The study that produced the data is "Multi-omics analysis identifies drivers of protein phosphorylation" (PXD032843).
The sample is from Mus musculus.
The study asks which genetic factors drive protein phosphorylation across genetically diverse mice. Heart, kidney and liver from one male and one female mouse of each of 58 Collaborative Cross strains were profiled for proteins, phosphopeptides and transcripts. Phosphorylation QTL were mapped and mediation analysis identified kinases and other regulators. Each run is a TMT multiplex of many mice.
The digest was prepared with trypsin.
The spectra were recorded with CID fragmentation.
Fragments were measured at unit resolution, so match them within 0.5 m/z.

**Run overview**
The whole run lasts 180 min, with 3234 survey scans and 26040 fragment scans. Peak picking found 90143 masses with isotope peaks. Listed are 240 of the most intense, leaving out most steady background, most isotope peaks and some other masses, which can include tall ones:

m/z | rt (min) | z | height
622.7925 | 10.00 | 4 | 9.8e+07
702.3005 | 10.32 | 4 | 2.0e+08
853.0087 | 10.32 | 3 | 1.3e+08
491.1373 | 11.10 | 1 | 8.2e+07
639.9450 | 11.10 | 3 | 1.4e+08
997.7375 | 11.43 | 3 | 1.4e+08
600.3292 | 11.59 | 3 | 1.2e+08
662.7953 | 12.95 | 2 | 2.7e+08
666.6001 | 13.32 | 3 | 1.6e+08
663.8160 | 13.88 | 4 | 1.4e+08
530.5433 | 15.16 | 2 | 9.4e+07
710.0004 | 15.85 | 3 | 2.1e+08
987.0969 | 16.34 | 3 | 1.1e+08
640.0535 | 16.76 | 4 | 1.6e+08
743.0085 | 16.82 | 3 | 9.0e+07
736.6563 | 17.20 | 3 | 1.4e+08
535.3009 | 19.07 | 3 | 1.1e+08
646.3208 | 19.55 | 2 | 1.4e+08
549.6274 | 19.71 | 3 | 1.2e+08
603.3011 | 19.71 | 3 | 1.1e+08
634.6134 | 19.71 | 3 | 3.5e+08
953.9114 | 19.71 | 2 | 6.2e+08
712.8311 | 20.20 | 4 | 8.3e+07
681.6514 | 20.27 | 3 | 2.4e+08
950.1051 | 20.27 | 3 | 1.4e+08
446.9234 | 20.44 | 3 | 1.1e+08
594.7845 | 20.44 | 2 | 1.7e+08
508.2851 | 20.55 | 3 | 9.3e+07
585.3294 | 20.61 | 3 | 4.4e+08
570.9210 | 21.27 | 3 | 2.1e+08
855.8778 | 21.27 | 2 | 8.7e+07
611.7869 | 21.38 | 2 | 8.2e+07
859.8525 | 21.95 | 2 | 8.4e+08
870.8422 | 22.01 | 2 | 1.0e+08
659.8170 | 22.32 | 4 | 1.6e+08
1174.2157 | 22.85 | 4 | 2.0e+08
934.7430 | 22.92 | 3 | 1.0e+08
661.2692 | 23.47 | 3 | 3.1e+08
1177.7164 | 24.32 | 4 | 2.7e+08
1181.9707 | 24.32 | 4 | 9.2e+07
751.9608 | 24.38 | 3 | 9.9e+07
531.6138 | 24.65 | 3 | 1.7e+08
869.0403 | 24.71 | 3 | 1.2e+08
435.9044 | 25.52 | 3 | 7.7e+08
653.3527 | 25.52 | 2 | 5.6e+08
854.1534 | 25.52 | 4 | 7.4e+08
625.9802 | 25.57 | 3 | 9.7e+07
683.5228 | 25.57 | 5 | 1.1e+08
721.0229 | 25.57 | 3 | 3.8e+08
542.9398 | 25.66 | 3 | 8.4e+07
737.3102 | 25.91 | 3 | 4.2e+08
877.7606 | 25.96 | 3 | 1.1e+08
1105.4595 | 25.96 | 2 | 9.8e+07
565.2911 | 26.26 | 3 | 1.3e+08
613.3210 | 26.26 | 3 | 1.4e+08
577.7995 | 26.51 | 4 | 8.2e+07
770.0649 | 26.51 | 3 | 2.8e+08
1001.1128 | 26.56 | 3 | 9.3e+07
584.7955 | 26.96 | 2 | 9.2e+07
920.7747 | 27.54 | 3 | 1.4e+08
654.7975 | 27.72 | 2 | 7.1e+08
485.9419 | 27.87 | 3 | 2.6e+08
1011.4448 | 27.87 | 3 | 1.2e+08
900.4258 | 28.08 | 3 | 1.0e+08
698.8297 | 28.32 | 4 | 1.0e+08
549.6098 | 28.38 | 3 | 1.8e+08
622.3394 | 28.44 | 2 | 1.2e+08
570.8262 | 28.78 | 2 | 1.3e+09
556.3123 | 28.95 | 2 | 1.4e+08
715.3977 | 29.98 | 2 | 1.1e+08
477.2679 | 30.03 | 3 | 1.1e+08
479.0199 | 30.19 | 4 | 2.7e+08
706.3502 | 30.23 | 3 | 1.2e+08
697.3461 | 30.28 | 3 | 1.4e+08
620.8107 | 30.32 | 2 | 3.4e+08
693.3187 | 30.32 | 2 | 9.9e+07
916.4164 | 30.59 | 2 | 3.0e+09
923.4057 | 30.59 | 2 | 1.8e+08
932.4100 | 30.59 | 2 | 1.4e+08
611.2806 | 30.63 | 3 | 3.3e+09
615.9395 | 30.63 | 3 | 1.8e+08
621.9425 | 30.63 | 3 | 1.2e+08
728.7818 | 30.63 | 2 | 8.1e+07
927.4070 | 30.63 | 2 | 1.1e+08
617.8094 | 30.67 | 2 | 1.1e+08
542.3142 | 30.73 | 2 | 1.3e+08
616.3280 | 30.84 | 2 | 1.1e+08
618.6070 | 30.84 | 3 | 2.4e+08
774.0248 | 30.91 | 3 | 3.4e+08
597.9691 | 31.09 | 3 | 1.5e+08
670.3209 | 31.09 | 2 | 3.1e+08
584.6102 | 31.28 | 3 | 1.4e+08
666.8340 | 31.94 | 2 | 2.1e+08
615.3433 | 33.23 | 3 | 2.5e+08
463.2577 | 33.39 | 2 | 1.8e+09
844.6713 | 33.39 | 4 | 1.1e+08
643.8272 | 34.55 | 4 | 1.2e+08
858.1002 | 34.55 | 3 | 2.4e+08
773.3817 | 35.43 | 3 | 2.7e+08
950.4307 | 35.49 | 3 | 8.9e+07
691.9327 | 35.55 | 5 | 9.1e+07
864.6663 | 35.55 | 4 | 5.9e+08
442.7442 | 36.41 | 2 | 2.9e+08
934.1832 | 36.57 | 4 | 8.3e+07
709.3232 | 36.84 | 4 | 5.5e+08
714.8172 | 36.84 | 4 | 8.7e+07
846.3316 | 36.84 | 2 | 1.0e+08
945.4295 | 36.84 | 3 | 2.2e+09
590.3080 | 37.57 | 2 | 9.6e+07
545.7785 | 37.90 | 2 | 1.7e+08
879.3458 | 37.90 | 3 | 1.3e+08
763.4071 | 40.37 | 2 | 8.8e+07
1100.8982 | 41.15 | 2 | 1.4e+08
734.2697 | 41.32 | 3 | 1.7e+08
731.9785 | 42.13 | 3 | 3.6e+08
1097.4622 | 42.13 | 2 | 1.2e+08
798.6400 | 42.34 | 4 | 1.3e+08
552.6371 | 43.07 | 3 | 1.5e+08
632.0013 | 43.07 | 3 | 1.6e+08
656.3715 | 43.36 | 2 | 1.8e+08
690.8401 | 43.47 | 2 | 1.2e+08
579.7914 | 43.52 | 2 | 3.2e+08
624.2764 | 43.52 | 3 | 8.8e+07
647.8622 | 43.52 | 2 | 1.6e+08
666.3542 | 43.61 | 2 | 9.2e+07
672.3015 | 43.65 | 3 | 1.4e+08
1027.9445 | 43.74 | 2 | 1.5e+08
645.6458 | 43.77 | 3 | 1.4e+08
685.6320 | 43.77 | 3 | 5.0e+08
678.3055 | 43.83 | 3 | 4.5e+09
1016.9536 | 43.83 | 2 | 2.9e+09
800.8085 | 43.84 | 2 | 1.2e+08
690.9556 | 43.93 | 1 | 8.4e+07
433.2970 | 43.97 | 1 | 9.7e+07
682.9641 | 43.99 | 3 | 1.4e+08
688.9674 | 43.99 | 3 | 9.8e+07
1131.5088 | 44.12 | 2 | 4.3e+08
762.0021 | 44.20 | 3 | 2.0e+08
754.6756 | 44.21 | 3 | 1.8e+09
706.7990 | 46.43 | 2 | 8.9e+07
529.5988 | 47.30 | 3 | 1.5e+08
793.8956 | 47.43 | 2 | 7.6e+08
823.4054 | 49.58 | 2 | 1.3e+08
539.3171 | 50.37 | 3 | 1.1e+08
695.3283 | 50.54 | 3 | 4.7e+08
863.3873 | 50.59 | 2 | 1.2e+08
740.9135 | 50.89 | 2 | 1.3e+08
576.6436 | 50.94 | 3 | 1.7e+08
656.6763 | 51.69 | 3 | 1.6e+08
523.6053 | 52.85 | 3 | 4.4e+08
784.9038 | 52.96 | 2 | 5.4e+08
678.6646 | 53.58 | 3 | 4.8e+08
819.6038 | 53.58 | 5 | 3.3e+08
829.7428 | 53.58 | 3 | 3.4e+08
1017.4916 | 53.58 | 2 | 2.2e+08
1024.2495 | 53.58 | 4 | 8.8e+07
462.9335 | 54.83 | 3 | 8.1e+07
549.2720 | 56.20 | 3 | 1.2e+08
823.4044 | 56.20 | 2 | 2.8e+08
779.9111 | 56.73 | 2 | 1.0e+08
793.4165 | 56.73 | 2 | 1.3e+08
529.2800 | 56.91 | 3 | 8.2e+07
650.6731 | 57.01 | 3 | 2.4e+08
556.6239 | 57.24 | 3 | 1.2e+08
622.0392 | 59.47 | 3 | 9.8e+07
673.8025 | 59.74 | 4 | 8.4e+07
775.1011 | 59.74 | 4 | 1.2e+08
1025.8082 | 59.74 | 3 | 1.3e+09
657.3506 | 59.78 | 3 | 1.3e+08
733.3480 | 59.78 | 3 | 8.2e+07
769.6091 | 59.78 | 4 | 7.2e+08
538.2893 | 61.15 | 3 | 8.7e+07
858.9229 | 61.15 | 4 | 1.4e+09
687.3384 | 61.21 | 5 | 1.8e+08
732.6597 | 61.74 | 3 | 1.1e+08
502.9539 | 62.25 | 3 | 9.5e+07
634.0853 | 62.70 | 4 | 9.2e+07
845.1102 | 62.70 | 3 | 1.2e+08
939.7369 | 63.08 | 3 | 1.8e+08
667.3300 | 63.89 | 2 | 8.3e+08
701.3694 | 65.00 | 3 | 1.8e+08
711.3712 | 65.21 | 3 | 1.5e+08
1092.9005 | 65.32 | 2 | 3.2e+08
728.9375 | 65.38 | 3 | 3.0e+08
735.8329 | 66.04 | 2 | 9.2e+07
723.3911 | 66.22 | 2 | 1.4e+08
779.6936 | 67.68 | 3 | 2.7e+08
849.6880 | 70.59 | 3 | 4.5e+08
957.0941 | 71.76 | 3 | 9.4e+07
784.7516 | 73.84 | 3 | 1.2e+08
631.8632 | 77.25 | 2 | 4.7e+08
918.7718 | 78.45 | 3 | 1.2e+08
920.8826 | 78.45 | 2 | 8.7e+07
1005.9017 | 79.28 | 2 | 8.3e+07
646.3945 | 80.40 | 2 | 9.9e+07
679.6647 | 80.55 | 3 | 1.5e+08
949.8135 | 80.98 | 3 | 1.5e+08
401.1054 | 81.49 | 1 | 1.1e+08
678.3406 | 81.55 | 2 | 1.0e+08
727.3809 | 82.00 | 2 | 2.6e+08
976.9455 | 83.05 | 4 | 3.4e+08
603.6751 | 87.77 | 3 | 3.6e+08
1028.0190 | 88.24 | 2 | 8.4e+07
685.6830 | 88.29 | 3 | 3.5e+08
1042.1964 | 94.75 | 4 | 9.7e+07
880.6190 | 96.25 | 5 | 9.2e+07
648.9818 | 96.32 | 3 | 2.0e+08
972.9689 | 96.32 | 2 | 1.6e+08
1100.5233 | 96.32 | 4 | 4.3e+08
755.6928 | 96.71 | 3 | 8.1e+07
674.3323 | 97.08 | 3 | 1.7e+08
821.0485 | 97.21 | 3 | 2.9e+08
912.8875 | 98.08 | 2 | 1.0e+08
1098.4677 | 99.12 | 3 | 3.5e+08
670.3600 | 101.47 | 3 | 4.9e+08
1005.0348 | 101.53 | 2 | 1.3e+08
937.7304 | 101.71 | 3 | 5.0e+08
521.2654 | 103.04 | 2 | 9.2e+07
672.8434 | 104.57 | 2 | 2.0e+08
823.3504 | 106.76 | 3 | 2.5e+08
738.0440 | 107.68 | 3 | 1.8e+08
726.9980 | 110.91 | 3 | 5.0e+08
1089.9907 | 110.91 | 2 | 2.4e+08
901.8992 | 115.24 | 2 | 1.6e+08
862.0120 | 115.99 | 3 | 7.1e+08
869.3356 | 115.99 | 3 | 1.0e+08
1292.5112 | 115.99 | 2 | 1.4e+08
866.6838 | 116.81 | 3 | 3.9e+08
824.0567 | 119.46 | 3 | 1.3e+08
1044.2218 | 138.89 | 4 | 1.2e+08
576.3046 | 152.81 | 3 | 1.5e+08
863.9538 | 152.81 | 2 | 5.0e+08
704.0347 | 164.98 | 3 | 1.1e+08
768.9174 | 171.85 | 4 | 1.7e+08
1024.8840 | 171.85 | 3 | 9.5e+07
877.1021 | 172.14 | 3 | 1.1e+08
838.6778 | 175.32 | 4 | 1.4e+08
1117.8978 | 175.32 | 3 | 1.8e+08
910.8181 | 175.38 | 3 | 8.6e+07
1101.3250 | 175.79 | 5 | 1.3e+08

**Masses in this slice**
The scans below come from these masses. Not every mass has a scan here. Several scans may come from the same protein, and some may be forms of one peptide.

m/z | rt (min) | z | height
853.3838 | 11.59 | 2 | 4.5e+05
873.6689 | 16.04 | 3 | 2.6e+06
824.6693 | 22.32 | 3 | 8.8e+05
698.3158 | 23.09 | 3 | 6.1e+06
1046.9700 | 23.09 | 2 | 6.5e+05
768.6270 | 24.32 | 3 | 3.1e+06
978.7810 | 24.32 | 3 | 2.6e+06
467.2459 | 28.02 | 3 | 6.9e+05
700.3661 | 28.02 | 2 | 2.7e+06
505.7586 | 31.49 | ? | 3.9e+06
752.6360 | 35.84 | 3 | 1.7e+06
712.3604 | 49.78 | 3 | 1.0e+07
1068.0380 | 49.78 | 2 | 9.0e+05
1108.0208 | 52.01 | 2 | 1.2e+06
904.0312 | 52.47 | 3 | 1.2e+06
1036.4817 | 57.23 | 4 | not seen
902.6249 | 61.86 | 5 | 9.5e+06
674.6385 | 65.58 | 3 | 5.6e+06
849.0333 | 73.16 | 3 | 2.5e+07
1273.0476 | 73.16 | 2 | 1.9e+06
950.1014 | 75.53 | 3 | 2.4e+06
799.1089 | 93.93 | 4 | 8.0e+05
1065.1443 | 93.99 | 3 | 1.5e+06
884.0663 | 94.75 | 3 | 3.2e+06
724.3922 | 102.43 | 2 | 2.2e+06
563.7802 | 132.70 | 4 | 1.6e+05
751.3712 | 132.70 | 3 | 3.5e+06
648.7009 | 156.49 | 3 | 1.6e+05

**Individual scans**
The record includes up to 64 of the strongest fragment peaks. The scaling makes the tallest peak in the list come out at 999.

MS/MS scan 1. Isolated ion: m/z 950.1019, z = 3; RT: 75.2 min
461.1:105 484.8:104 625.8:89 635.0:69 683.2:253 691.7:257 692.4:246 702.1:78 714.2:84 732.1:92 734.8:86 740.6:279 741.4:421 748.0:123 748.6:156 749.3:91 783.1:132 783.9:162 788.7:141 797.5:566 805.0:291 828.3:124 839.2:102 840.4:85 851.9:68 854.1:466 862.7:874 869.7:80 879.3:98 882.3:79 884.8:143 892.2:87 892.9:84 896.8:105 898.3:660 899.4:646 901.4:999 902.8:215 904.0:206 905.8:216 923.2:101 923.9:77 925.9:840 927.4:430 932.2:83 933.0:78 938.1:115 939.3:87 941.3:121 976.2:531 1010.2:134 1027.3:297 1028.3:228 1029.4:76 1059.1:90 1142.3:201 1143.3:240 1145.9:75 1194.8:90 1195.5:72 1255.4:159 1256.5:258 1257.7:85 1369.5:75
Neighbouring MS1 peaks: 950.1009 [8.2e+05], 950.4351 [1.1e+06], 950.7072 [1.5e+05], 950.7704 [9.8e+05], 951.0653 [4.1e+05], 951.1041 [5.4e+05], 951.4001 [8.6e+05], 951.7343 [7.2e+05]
Peptide call: [TMT6plex]-GLNTSHES[Phospho]DDDILDEPSGPVGTQR
Conf.: 75%
Could also be: [TMT6plex]-GLNTS[Phospho]HESDDDILDEPSGPVGTQR (15%); [TMT6plex]-GLNT[Phospho]SHESDDDILDEPSGPVGTQR (10%)
The fragments leave the site open.
From: Rho guanine nucleotide exchange factor 16 (Arhgef16, Q3U5C8)
Fragment ions for the first candidate:
mz,ion
461.1,y4
484.8,b7++
625.8,b9++
683.2,b10++
691.7,b11-H3PO4++
702.1,b5
714.2,y7
740.6,b11++
797.5,b12++
805.0,b13-H3PO4++
839.2,b6
854.1,b13++
862.7,b14-H3PO4++
898.3,y9
927.4,b15-H3PO4++
941.3,y17++
976.2,b15++
1010.2,y10-NH3
1027.3,y10
1028.3,y10 M+1
1142.3,y11
1145.9,b20-H3PO4++
1194.8,b20++
1255.4,y12

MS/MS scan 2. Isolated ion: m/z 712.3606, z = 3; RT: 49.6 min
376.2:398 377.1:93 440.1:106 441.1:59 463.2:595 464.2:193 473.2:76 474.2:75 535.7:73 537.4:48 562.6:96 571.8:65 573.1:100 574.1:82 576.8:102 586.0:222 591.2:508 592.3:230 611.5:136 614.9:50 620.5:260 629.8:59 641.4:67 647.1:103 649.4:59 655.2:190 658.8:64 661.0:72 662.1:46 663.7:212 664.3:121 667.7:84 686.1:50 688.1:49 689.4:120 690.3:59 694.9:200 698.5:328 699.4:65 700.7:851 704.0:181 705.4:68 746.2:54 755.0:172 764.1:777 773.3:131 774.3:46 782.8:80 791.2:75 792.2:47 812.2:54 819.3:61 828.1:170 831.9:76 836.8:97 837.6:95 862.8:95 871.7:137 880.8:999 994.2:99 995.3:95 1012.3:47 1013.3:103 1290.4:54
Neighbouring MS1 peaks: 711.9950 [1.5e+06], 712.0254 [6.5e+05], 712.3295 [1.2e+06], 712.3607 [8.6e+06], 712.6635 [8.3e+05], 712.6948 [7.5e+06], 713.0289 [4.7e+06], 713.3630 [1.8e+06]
Peptide call: [TMT6plex]-AQS[Phospho]TDSLGTSSSLQSK[TMT6plex]
Conf.: 45%
Could also be: [TMT6plex]-AQST[Phospho]DSLGTSSSLQSK[TMT6plex] (15%); [TMT6plex]-AQSTDS[Phospho]LGTSSSLQSK[TMT6plex] (10%); [TMT6plex]-AQSTDSLGTS[Phospho]SSLQSK[TMT6plex] (5%); none of these (25%)
The fragments leave the site open.
From: Rab GTPase-binding effector protein 1 (Rabep1, O35551)
Fragment ions for the first candidate:
mz,ion
376.2,y1
377.1,y1 M+1
463.2,y2
464.2,y2 M+1
562.6,y9++
576.8,b9-H2O++
586.0,b9++
591.2,y3
592.3,y3 M+1
663.7,b11-H2O++
667.7,b12-H3PO4++
764.1,b13-H2O++
773.3,y5-H2O or b13++
791.2,y5
792.2,y5 M+1
812.2,b5
836.8,b14++
880.8,b15++
994.2,b7-H2O
1012.3,b7

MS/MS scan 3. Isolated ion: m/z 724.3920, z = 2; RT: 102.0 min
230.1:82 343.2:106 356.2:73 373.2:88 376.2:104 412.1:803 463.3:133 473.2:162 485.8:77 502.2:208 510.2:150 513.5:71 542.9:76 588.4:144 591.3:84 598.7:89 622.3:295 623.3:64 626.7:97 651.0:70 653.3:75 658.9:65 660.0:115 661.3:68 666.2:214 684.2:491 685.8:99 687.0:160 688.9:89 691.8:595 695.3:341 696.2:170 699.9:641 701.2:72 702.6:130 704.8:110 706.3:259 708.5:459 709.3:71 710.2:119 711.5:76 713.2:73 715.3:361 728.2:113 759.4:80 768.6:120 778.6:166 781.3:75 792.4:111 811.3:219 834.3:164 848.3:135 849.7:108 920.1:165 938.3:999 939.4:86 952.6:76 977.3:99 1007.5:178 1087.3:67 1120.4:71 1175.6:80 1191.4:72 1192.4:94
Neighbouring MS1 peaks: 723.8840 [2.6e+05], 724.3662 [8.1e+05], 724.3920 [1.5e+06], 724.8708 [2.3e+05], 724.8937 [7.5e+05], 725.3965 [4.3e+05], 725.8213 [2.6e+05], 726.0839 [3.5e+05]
Peptide call: [TMT6plex]-LS[Phospho]PIPEEVVR
Conf.: 99%
From: Remodeling and spacing factor 1 (Rsf1, E9PWW9)
Fragment ions:
mz,ion
343.2,b1
356.2,y3-NH3
373.2,y3
412.1,b2-H3PO4
502.2,y4
510.2,b2
622.3,b4-H3PO4
623.3,b4-H3PO4 M+1
710.2,y6-H2O
715.3,parent-H2O++
728.2,y6
848.3,b6-H3PO4
938.3,y8
939.4,y8 M+1
1007.5,y9-H3PO4
1087.3,y9-H2O
1175.6,b9-H3PO4

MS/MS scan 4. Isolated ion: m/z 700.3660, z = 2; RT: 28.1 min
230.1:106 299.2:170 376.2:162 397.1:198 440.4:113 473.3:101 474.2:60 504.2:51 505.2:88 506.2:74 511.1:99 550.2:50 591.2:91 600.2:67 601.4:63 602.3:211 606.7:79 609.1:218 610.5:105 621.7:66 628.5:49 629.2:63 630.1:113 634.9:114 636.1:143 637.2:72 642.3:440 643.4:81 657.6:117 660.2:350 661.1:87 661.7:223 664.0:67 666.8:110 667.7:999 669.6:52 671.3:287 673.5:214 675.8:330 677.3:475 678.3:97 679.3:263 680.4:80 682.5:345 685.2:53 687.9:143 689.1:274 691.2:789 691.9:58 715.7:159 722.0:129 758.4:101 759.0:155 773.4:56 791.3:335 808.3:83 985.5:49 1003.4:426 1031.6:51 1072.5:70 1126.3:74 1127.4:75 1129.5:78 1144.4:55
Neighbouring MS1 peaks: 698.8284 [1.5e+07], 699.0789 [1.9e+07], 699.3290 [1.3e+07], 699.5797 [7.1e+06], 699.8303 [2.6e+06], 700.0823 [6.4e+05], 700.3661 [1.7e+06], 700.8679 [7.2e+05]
Peptide call: [TMT6plex]-S[Phospho]PDLSSQK[TMT6plex]
Conf.: 99%
From: 1-phosphatidylinositol 3-phosphate 5-kinase (Pikfyve, Q9Z1T6)
Fragment ions:
mz,ion
376.2,y1
397.1,b1
504.2,y2
511.1,b3-H3PO4
591.2,y3
609.1,b3
691.2,parent-H2O++
722.0,b4
773.4,y5-H2O
791.3,y5
985.5,y7-H2O
1003.4,y7

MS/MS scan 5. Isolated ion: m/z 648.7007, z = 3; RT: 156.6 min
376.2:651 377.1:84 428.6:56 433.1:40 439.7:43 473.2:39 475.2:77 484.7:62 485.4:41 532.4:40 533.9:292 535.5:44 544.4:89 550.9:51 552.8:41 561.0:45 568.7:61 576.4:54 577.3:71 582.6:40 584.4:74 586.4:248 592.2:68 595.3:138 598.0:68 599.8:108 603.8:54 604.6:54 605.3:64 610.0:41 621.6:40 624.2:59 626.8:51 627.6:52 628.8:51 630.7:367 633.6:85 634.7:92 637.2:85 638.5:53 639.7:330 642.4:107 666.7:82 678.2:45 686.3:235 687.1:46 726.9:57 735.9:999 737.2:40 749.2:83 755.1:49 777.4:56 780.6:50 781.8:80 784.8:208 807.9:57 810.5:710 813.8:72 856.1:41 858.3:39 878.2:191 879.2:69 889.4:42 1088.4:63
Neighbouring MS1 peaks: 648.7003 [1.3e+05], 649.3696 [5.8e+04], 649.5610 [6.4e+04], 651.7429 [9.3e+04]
Peptide call: [TMT6plex]-FASEITPITIS[Phospho]VK[TMT6plex]
Conf.: 98%
From: Acetyl-CoA acetyltransferase, mitochondrial (Acat1, Q8QZT1)
Fragment ions:
mz,ion
376.2,y1
475.2,y2
533.9,y7++
544.4,y3-H3PO4 or b8++
584.4,y8++
586.4,b9-H2O++
595.3,b9++
624.2,y3-H2O
642.4,y3
686.3,b11-H3PO4++
749.2,y11++ or a5
755.1,y4
777.4,b5
784.8,b12++ or y12++
878.2,b6
879.2,b6 M+1
1088.4,b8

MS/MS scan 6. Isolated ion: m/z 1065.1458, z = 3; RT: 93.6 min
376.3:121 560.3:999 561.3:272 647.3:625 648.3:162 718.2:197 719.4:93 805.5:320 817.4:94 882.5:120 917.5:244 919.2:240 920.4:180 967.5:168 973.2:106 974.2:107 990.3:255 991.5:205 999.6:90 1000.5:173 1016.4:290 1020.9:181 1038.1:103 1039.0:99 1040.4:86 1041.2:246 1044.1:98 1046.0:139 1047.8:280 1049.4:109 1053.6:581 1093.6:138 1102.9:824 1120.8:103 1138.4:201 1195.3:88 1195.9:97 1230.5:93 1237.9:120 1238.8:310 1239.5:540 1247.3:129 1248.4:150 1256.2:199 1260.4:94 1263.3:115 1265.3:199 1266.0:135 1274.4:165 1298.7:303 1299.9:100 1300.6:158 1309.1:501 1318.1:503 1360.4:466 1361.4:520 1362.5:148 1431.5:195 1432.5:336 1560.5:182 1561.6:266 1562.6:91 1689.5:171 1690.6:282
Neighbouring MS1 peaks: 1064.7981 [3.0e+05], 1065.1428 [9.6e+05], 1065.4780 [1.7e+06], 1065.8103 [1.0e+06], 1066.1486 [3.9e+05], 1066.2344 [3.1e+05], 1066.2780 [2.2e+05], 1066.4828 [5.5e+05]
Peptide call: [TMT6plex]-FDDS[Phospho]DTEQIAEEGDDNLANSASPSK[TMT6plex]
Conf.: 75%
Could also be: [TMT6plex]-FDDSDT[Phospho]EQIAEEGDDNLANSASPSK[TMT6plex] (25%)
The fragments leave the site open.
From: 1-phosphatidylinositol 3-phosphate 5-kinase (Pikfyve, Q9Z1T6)
Fragment ions for the first candidate:
mz,ion
376.3,y1
560.3,y3
561.3,y3 M+1
647.3,y4
648.3,y4 M+1
718.2,y5
719.4,y5 M+1
805.5,y6
817.4,y14++
917.5,y16++
919.2,y7
920.4,y7 M+1
974.2,y17++
990.3,b6 or y8
1038.1,y18++
1046.0,b16++
1053.6,b17-H3PO4++
1093.6,y19-H2O++ or b17-H2O++
1102.9,y19++ or b17++
1138.4,b18++
1195.3,b19++
1238.8,b20++
1247.3,b8
1274.4,b21++
1360.4,b9
1431.5,b10
1560.5,b11
1689.5,b12

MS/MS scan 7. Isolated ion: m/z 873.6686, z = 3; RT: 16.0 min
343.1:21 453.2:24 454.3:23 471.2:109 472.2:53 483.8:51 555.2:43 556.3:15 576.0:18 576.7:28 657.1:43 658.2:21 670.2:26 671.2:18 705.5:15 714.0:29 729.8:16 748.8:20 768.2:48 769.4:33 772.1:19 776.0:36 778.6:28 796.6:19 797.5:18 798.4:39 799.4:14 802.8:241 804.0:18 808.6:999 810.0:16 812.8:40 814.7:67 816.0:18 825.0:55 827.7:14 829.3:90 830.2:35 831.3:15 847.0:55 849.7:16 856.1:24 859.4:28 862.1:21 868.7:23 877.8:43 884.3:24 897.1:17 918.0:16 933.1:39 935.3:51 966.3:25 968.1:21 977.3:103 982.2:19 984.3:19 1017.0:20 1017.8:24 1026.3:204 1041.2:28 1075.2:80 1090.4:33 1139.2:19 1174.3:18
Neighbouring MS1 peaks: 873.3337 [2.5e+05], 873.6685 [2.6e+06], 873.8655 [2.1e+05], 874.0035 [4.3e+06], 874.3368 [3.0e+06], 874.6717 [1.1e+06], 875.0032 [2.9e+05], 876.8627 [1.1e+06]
Peptide call: [TMT6plex]-IET[Phospho]DEES[Phospho]C[Carbamidomethyl]DNAHGDADQPAR
Conf.: 99%
From: Remodeling and spacing factor 1 (Rsf1, E9PWW9)
Fragment ions:
mz,ion
453.2,y4-H2O
471.2,y4
555.2,b3-H3PO4
556.3,b3-H3PO4 M+1
657.1,y6
658.2,y6 M+1
670.2,b4-H3PO4
768.2,b4
812.8,y15-H3PO4++
829.3,y8
830.2,y8 M+1
966.3,y9
1026.3,b6

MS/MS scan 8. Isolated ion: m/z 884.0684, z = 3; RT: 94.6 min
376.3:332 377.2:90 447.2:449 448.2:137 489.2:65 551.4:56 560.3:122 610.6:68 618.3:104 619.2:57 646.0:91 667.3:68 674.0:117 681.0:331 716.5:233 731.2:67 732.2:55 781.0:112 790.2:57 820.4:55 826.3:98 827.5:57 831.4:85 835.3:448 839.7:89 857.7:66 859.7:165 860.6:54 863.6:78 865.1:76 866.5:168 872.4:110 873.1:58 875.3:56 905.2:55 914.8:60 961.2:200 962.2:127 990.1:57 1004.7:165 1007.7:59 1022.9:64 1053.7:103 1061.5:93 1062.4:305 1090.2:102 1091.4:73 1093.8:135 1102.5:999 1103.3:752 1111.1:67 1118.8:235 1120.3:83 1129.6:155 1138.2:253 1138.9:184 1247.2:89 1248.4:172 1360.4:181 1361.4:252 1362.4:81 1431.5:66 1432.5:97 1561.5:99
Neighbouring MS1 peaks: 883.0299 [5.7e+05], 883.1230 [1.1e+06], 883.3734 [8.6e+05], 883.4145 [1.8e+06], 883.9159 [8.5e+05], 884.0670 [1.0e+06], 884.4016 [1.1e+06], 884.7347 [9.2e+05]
Peptide call: [TMT6plex]-FDDS[Phospho]DTEQIAEEGDDNLAK[TMT6plex]
Conf.: 70%
Could also be: [TMT6plex]-FDDSDT[Phospho]EQIAEEGDDNLAK[TMT6plex] (30%)
The fragments leave the site open.
From: a variant or close relative of 1-phosphatidylinositol 3-phosphate 5-kinase (Pikfyve, Q9Z1T6)
Fragment ions for the first candidate:
mz,ion
376.3,y1
447.2,y2
448.2,y2 M+1
560.3,y3
610.6,y9++
646.0,y10++
667.3,b10-H3PO4++
681.0,b9++
716.5,b10++
781.0,b11++
872.4,y14-H2O++
961.2,y7
962.2,y7 M+1
990.1,b6
1022.9,y16++
1053.7,b17-H3PO4++
1102.5,b17++
1138.2,b18++
1247.2,b8
1360.4,b9
1431.5,b10

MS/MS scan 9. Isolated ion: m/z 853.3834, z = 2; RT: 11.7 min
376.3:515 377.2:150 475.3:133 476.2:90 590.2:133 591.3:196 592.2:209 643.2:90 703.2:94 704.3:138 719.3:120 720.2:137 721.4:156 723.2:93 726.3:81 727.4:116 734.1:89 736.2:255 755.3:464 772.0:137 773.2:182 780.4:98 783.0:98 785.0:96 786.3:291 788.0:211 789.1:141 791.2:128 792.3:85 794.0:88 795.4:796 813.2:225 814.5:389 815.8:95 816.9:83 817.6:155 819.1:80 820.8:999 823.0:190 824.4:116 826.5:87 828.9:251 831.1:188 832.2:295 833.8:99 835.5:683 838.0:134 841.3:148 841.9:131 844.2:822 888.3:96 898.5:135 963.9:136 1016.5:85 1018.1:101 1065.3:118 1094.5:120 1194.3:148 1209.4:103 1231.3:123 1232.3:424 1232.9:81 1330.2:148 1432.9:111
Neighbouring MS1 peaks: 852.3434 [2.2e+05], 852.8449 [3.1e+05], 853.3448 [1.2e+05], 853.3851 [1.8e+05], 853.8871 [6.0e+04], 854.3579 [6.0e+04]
Peptide call: [TMT6plex]-S[Phospho]DESGAEETDK[TMT6plex]
Conf.: 80%
Could also be: [TMT6plex]-SDES[Phospho]GAEETDK[TMT6plex] (20%)
The fragments leave the site open.
From: THO complex subunit 2 (Thoc2, B1AZI6)
Fragment ions for the first candidate:
mz,ion
376.3,y1
377.2,y1 M+1
592.2,y3
704.3,y4-NH3
721.4,y4
844.2,parent-H2O++
1065.3,y8
1194.3,y9
1232.3,b10-H3PO4
1330.2,b10

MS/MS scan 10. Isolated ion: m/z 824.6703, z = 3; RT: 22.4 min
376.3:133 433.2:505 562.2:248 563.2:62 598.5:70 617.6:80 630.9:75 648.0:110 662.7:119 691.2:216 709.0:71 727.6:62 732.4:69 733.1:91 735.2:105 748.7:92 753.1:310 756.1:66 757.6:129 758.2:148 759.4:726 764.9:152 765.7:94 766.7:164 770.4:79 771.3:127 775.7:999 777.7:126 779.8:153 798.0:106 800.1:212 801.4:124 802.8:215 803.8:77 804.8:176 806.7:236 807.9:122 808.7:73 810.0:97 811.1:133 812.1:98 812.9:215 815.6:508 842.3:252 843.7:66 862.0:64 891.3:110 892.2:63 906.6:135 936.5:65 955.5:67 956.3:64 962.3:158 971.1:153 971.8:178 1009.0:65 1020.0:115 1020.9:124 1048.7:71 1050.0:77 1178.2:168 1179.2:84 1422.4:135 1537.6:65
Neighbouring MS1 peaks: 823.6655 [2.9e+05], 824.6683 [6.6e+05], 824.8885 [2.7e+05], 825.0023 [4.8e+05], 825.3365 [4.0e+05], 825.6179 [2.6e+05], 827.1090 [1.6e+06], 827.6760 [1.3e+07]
Peptide call: [TMT6plex]-STDDYS[Phospho]EADEDDEEEGK[TMT6plex]
Conf.: 90%
From: Remodeling and spacing factor 1 (Rsf1, E9PWW9)
Fragment ions:
mz,ion
376.3,y1
433.2,y2
562.2,y3
563.2,y3 M+1
598.5,b9-H3PO4++
648.0,b4 or y9++
662.7,b10-H3PO4++
691.2,y4
777.7,b12-H3PO4++
811.1,b5
842.3,b13-H3PO4++
891.3,b13++
906.6,b14-H3PO4++
971.1,b15-H3PO4++
1048.7,b16++
1178.2,b8
1179.2,b8 M+1
1422.4,b10
1537.6,b11

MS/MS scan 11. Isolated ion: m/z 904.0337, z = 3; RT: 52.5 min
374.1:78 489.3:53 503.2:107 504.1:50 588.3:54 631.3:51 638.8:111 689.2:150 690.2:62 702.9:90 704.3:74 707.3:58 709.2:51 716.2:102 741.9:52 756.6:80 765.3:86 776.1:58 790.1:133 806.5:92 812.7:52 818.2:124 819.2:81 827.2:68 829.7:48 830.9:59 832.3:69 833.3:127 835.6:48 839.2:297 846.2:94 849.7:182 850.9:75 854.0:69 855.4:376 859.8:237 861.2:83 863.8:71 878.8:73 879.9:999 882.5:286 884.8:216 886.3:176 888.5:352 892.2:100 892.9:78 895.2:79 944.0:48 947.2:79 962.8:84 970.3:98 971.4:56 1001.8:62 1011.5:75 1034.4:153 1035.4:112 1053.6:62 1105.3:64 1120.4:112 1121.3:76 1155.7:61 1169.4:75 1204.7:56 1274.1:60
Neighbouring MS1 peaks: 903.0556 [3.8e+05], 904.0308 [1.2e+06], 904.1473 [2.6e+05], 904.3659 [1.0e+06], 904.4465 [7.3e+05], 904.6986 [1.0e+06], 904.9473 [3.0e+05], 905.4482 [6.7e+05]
Peptide call: [TMT6plex]-ETQDSGS[Phospho]GNDDGGFSEEWEAQR
Conf.: 45%
Could also be: [TMT6plex]-ETQDS[Phospho]GSGNDDGGFSEEWEAQR (40%); none of these (15%)
The fragments leave the site open.
From: Presenilin-1 (Psen1, P49769)
Fragment ions for the first candidate:
mz,ion
374.1,y3
503.2,y4
588.3,b3
689.2,y5
690.2,y5 M+1
716.2,b13-H3PO4++
765.3,b13++
790.1,b5
818.2,y6
819.2,y6 M+1
829.7,b14-H2O++
833.3,b15-H3PO4++
839.2,b14++
882.5,b15++
947.2,y7
1034.4,y8
1035.4,y8 M+1

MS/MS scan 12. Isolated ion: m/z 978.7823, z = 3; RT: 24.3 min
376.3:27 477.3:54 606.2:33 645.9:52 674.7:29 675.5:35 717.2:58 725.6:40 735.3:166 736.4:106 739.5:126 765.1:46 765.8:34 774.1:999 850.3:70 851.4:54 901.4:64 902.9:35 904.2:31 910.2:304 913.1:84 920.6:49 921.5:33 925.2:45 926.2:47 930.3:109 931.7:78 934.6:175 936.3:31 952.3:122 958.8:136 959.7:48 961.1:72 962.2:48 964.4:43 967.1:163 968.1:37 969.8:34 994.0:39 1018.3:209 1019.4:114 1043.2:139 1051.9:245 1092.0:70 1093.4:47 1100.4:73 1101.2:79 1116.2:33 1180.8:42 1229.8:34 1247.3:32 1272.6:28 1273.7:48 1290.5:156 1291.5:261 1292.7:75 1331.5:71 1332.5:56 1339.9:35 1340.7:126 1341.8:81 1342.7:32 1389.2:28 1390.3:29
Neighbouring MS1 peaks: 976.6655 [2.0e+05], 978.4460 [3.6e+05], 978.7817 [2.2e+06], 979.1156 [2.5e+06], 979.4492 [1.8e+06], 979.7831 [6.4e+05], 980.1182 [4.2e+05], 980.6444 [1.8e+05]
Peptide call: [TMT6plex]-NSSQQEDSSRES[Phospho]PTLEDEETK[TMT6plex]
Conf.: 90%
Could also be: [TMT6plex]-NSSQQEDSSRESPT[Phospho]LEDEETK[TMT6plex] (5%)
The fragments leave the site open.
From: Remodeling and spacing factor 1 (Rsf1, E9PWW9)
Fragment ions for the first candidate:
mz,ion
376.3,y1
477.3,y2
606.2,y3
674.7,b10++
717.2,y4-H2O
735.3,y4
739.5,b11++
774.1,b5 or b12-H3PO4++
850.3,y5
910.2,y14-H3PO4++
958.8,y14++
994.0,b16-H3PO4++
1018.3,b7
1019.4,b7 M+1
1043.2,b16++
1051.9,b17-H3PO4++
1100.4,b17++
1116.2,b18-H3PO4++
1272.6,y9-H2O
1290.5,y9

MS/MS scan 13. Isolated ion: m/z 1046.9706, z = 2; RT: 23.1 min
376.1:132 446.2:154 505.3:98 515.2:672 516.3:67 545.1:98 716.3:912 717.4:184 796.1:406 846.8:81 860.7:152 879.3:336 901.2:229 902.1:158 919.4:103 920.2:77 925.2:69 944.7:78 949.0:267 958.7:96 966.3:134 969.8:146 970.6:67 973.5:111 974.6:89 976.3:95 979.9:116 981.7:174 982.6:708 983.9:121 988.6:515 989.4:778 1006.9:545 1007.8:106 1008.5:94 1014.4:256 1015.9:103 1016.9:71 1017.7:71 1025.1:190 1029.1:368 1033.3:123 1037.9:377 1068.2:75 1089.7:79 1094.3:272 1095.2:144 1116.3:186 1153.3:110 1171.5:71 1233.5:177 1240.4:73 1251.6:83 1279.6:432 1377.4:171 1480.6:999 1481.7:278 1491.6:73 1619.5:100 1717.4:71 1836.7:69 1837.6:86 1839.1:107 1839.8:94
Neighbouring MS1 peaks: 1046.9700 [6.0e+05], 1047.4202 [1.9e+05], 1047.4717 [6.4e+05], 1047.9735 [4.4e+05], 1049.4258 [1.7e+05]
Peptide call: [TMT6plex]-SES[Phospho]PC[Carbamidomethyl]ESQYPNEK[TMT6plex]
Conf.: 95%
From: THO complex subunit 2 (Thoc2, B1AZI6)
Fragment ions:
mz,ion
376.1,y1
446.2,b2
505.3,y2
515.2,b3-H3PO4
516.3,b3-H3PO4 M+1
716.3,y4
717.4,y4 M+1
879.3,y5
901.2,b6-H3PO4
902.1,b6-H3PO4 M+1
1037.9,parent-H2O++
1068.2,b7-H2O
1094.3,y7
1095.2,y7 M+1
1116.3,b8-H3PO4
1279.6,b9-H3PO4
1377.4,b9
1480.6,y10
1481.7,y10 M+1
1619.5,b12-H3PO4
1717.4,b12

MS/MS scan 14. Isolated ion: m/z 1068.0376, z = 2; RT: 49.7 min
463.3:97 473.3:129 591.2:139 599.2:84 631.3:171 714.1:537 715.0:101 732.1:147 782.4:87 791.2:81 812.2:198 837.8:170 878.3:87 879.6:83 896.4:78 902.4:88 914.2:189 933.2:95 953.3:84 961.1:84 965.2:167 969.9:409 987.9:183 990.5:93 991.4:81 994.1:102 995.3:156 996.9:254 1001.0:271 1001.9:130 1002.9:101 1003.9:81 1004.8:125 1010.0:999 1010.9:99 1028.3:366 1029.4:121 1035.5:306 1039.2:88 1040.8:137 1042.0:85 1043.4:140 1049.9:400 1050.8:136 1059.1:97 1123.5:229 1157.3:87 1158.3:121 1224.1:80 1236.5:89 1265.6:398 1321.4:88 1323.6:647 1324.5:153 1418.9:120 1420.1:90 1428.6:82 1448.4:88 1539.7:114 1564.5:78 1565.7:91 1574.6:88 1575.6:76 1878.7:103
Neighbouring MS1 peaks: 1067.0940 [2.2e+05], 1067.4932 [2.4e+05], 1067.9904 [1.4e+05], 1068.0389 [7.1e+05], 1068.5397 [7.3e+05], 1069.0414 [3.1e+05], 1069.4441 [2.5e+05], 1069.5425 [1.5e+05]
Peptide call: [TMT6plex]-AQS[Phospho]TDSLGTSSSLQSK[TMT6plex]
Conf.: 75%
Could also be: [TMT6plex]-AQSTDS[Phospho]LGTSSSLQSK[TMT6plex] (15%); [TMT6plex]-AQST[Phospho]DSLGTSSSLQSK[TMT6plex] (10%)
The fragments leave the site open.
From: Rab GTPase-binding effector protein 1 (Rabep1, O35551)
Fragment ions for the first candidate:
mz,ion
463.3,y2
591.2,y3
599.2,b4-H3PO4
714.1,b5-H3PO4
715.0,b5-H3PO4 M+1
791.2,y5
812.2,b5
878.3,y6
995.3,b7-NH3
1059.1,parent-H2O++
1123.5,y9
1236.5,y10
1323.6,y11
1324.5,y11 M+1
1539.7,y13
1574.6,b14-H3PO4
1575.6,b14-H3PO4 M+1

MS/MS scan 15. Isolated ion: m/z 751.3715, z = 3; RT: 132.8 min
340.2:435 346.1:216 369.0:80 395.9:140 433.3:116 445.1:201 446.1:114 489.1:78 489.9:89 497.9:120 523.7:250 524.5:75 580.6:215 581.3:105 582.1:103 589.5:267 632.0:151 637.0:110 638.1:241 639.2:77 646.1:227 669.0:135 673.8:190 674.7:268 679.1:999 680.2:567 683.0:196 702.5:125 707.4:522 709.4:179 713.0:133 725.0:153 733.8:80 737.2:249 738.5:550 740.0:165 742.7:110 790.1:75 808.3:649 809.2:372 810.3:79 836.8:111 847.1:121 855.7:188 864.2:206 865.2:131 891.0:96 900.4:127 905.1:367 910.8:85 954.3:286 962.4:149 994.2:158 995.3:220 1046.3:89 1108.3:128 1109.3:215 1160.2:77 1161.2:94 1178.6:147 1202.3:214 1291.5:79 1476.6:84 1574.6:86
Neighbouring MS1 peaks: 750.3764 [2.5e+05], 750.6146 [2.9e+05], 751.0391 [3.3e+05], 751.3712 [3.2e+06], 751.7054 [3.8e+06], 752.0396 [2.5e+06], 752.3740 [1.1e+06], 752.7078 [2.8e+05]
Peptide call: [TMT6plex]-FGGFVAWNS[Phospho]LGQPHVNGR
Conf.: 99%
From: Protein phosphatase Mn(2+)-dependent 1K (Ppm1k, Q8BXN7)
Fragment ions:
mz,ion
340.2,y6++
346.1,y3
369.0,b5++
445.1,y4
489.1,y9++
523.7,y10-H3PO4++
582.1,y5
638.1,b4 or b9++
646.1,b10-H3PO4++
673.8,y12-H3PO4++
674.7,b11-H3PO4++
679.1,y6
680.2,y6 M+1
709.4,y13-H3PO4++
737.2,b5
738.5,b12-H3PO4++
808.3,b6
809.2,b6 M+1
864.2,y8
865.2,y8 M+1
905.1,b15-H3PO4++
954.3,b15++
994.2,b7
1046.3,y10-H3PO4
1108.3,b8

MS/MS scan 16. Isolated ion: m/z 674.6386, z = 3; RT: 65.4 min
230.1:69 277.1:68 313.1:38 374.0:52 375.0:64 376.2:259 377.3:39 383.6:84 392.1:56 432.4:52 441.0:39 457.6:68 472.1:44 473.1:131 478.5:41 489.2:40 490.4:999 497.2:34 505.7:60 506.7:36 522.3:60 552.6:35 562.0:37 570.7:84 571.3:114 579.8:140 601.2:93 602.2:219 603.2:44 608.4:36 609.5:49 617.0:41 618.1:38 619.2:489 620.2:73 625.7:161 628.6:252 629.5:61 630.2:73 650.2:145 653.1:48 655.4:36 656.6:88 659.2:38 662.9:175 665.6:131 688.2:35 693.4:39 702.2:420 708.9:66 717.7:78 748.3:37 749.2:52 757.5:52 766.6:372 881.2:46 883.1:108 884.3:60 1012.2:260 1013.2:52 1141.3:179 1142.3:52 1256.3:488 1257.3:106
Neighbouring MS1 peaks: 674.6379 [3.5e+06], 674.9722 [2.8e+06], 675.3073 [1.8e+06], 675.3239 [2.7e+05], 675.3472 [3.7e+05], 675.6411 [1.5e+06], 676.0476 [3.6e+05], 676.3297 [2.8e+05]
Peptide call: [TMT6plex]-IES[Phospho]DEEEDFENK[TMT6plex]
Conf.: 99%
From: Remodeling and spacing factor 1 (Rsf1, E9PWW9)
Fragment ions:
mz,ion
376.2,y1
377.3,y1 M+1
383.6,y4++
441.0,y5++
457.6,b6-H3PO4++
472.1,b2
473.1,y2-NH3
490.4,y2
505.7,y6++
522.3,b7-H3PO4++
570.7,y7++
571.3,b7++
579.8,b8-H3PO4++
601.2,y3-H2O
602.2,y3-NH3
603.2,y3-NH3 M+1
619.2,y3
620.2,y3 M+1
625.7,y8-H2O++
628.6,b8++
653.1,b9-H3PO4++
702.2,b9++
717.7,b10-H3PO4++
748.3,y4-H2O
749.2,y4-NH3
766.6,b10++
881.2,y5
883.1,b5
1012.2,b6
1013.2,b6 M+1
1141.3,b7
1142.3,b7 M+1
1256.3,b8
1257.3,b8 M+1

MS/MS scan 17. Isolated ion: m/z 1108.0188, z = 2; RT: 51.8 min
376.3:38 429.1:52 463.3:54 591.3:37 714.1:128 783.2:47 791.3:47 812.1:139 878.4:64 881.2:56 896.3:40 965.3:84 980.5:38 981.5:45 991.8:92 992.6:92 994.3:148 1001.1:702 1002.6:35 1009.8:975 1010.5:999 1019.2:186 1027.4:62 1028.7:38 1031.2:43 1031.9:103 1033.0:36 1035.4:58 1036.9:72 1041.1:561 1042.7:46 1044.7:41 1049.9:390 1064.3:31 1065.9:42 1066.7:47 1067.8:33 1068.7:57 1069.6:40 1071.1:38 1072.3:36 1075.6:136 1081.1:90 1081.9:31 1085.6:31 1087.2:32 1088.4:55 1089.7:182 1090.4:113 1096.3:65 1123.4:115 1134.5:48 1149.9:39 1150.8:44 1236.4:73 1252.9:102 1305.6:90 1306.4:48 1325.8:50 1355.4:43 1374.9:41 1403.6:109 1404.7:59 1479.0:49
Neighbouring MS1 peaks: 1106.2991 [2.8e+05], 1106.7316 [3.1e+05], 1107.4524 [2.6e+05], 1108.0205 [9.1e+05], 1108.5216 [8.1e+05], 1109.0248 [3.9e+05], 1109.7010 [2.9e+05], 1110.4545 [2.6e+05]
Peptide call: [TMT6plex]-AQS[Phospho]TDS[Phospho]LGTSSSLQSK[TMT6plex]
Conf.: 70%
Could also be: [TMT6plex]-AQST[Phospho]DS[Phospho]LGTSSSLQSK[TMT6plex] (25%)
The fragments leave the site open.
From: Rab GTPase-binding effector protein 1 (Rabep1, O35551)
Fragment ions for the first candidate:
mz,ion
429.1,b2
591.3,y3
714.1,b5-H3PO4
791.3,y5
812.1,b5
878.4,y6
881.2,b6-H3PO4
965.3,y7
994.3,b7-H3PO4
1064.3,a7
1123.4,y9
1305.6,y11-H3PO4
1306.4,y11-H3PO4 M+1
1403.6,y11
1404.7,y11 M+1

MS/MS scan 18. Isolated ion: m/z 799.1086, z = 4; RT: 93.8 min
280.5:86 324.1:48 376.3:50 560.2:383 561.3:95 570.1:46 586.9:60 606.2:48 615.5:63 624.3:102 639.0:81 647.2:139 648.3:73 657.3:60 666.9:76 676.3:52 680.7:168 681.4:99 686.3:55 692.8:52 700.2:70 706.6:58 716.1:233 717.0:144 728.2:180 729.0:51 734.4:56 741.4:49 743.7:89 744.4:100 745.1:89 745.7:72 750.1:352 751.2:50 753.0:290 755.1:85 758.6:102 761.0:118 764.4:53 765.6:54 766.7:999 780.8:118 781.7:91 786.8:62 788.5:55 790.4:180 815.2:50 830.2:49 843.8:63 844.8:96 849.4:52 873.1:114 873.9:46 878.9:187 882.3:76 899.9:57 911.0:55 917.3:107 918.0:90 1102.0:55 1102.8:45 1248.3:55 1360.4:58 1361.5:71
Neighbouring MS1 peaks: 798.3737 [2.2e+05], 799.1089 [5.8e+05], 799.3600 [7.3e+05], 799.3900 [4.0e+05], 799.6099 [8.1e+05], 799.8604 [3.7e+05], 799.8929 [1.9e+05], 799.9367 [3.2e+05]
Peptide call: [TMT6plex]-FDDS[Phospho]DTEQIAEEGDDNLANSASPSK[TMT6plex]
Conf.: 55%
Could also be: [TMT6plex]-FDDSDT[Phospho]EQIAEEGDDNLANSASPSK[TMT6plex] (35%)
The fragments leave the site open.
From: 1-phosphatidylinositol 3-phosphate 5-kinase (Pikfyve, Q9Z1T6)
Fragment ions for the first candidate:
mz,ion
376.3,y1
560.2,y3
561.3,y3 M+1
624.3,b8++
647.2,y4
648.3,y4 M+1
666.9,y11++
676.3,b4-H3PO4
753.0,y13++
780.8,b11++
788.5,y6-NH3
873.1,y15-H2O++
917.3,y16++

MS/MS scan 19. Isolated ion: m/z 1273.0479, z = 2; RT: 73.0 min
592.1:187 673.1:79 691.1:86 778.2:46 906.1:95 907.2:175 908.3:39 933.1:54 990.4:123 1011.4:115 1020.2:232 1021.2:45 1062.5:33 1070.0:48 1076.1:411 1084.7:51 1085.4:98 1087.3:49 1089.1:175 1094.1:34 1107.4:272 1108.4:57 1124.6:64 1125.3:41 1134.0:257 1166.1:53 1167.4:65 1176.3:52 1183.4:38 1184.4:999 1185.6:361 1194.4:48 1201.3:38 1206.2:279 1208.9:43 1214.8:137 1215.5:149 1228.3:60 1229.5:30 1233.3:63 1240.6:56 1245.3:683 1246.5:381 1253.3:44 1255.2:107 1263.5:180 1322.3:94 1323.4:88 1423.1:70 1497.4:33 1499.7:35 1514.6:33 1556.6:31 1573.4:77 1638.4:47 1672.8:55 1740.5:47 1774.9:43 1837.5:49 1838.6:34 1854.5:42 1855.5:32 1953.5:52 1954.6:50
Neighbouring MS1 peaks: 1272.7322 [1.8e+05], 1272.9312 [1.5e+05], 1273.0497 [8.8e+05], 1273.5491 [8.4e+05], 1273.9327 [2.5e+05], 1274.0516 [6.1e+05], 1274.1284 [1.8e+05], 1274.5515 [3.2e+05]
Peptide call: [TMT6plex]-C[Carbamidomethyl]SDVSELSSS[Phospho]PPGPYHQEPY
Conf.: 95%
From: 5'-AMP-activated protein kinase subunit beta-1 (Prkab1, Q9R078)
Fragment ions:
mz,ion
592.1,b3
691.1,b4
778.2,b5
907.2,b6
908.3,b6 M+1
933.1,y7
990.4,y8
1020.2,b7
1021.2,b7 M+1
1085.4,b18-H3PO4++
1087.3,y9
1107.4,b8
1108.4,b8 M+1
1134.0,b18++ or b19-H3PO4++
1167.4,y10-NH3
1176.3,b9-H2O
1184.4,y10
1185.6,y10 M+1
1194.4,b9
1253.3,y11-H3PO4
1263.5,b10-H3PO4
1514.6,b13-H3PO4
1638.4,y14
1774.9,b15-H3PO4
1837.5,y16-NH3
1838.6,y16-NH3 M+1
1953.5,y17
1954.6,y17 M+1

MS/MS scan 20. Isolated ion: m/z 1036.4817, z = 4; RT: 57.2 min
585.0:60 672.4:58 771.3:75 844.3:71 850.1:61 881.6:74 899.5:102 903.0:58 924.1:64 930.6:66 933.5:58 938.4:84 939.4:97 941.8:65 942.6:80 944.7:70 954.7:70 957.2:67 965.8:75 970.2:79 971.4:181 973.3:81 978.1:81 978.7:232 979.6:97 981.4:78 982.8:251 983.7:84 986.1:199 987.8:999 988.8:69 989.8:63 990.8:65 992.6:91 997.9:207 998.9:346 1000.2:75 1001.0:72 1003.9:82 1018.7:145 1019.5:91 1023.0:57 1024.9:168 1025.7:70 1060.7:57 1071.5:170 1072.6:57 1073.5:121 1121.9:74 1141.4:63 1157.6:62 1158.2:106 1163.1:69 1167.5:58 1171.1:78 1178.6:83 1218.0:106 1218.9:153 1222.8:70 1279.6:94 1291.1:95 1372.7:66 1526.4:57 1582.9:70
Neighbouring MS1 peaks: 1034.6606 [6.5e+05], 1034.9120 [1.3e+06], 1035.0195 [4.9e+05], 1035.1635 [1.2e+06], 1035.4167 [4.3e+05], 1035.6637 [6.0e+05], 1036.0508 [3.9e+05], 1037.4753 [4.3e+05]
Peptide call: [TMT6plex]-NAVASVQNGPGGGTSSSSIGNASK[TMT6plex]S[Phospho]DES[Phospho]GAEETDK[TMT6plex]
Conf.: 15%
Could also be: [TMT6plex]-NAVASVQNGPGGGTSSSSIGNAS[Phospho]K[TMT6plex]SDES[Phospho]GAEETDK[TMT6plex] (15%); [TMT6plex]-NAVASVQNGPGGGTSSSSIGNAS[Phospho]K[TMT6plex]S[Phospho]DESGAEETDK[TMT6plex] (10%); none of these (60%)
The fragments leave the site open.
From: THO complex subunit 2 (Thoc2, B1AZI6), if the peptide is right
Fragment ions for the first candidate:
mz,ion
672.4,b5
771.3,b6
881.6,b7-H2O
899.5,b7
978.7,y7
987.8,y14-H3PO4++
1121.9,y16++
1158.2,y30+++
1167.5,b10
1178.6,y17++

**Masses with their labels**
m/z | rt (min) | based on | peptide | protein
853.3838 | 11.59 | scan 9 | [TMT6plex]-S[Phospho]DESGAEETDK[TMT6plex] (site uncertain) | Thoc2
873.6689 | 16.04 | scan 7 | [TMT6plex]-IET[Phospho]DEES[Phospho]C[Carbamidomethyl]DNAHGDADQPAR | Rsf1
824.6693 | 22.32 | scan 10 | [TMT6plex]-STDDYS[Phospho]EADEDDEEEGK[TMT6plex] | Rsf1
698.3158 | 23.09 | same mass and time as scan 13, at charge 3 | [TMT6plex]-SES[Phospho]PC[Carbamidomethyl]ESQYPNEK[TMT6plex] | Thoc2
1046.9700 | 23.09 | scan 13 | [TMT6plex]-SES[Phospho]PC[Carbamidomethyl]ESQYPNEK[TMT6plex] | Thoc2
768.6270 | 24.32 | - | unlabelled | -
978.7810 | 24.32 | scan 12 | [TMT6plex]-NSSQQEDSSRES[Phospho]PTLEDEETK[TMT6plex] (site uncertain) | Rsf1
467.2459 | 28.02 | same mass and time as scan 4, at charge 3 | [TMT6plex]-S[Phospho]PDLSSQK[TMT6plex] | Pikfyve
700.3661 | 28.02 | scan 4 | [TMT6plex]-S[Phospho]PDLSSQK[TMT6plex] | Pikfyve
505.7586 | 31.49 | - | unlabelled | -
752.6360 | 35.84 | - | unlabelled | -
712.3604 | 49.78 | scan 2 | [TMT6plex]-AQS[Phospho]TDSLGTSSSLQSK[TMT6plex] (site uncertain) | Rabep1
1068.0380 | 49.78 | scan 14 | [TMT6plex]-AQS[Phospho]TDSLGTSSSLQSK[TMT6plex] (site uncertain) | Rabep1
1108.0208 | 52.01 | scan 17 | [TMT6plex]-AQS[Phospho]TDS[Phospho]LGTSSSLQSK[TMT6plex] (site uncertain) | Rabep1
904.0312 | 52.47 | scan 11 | [TMT6plex]-ETQDSGS[Phospho]GNDDGGFSEEWEAQR (site uncertain) | Psen1
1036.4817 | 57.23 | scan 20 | [TMT6plex]-NAVASVQNGPGGGTSSSSIGNASK[TMT6plex]S[Phospho]DES[Phospho]GAEETDK[TMT6plex] (only a guess) | Thoc2, if the peptide is right
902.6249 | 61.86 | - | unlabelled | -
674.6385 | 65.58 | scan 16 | [TMT6plex]-IES[Phospho]DEEEDFENK[TMT6plex] | Rsf1
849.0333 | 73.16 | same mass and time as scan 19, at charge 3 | [TMT6plex]-C[Carbamidomethyl]SDVSELSSS[Phospho]PPGPYHQEPY | Prkab1
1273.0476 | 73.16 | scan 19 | [TMT6plex]-C[Carbamidomethyl]SDVSELSSS[Phospho]PPGPYHQEPY | Prkab1
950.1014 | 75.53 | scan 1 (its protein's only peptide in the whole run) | [TMT6plex]-GLNTSHES[Phospho]DDDILDEPSGPVGTQR (site uncertain) | Arhgef16 (rests on one peptide)
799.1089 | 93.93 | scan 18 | [TMT6plex]-FDDS[Phospho]DTEQIAEEGDDNLANSASPSK[TMT6plex] (site uncertain) | Pikfyve
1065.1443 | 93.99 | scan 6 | [TMT6plex]-FDDS[Phospho]DTEQIAEEGDDNLANSASPSK[TMT6plex] (site uncertain) | Pikfyve
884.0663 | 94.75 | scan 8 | [TMT6plex]-FDDS[Phospho]DTEQIAEEGDDNLAK[TMT6plex] (site uncertain) | a variant or close relative of Pikfyve
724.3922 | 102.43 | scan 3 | [TMT6plex]-LS[Phospho]PIPEEVVR | Rsf1
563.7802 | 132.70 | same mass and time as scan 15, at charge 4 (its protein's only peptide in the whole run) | [TMT6plex]-FGGFVAWNS[Phospho]LGQPHVNGR | Ppm1k (rests on one peptide)
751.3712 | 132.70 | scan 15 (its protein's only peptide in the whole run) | [TMT6plex]-FGGFVAWNS[Phospho]LGQPHVNGR | Ppm1k (rests on one peptide)
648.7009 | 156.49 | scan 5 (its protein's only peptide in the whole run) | [TMT6plex]-FASEITPITIS[Phospho]VK[TMT6plex] | Acat1 (rests on one peptide)

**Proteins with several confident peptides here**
- Scans 3, 7, 10, 12 and 16: 5 peptides of Remodeling and spacing factor 1 (Rsf1, E9PWW9). These scans cover residues 221-241, 607-616, 1281-1297, 1306-1325 and 1345-1356 of its 1441 residues.
- Scans 4, 6, 8 and 18: 3 peptides of 1-phosphatidylinositol 3-phosphate 5-kinase (Pikfyve, Q9Z1T6) or of its close relatives.
- Scans 9 and 13: 2 peptides of THO complex subunit 2 (Thoc2, B1AZI6). These scans cover residues 1219-1229 and 1514-1526 of its 1594 residues. Scan 20 may belong here too.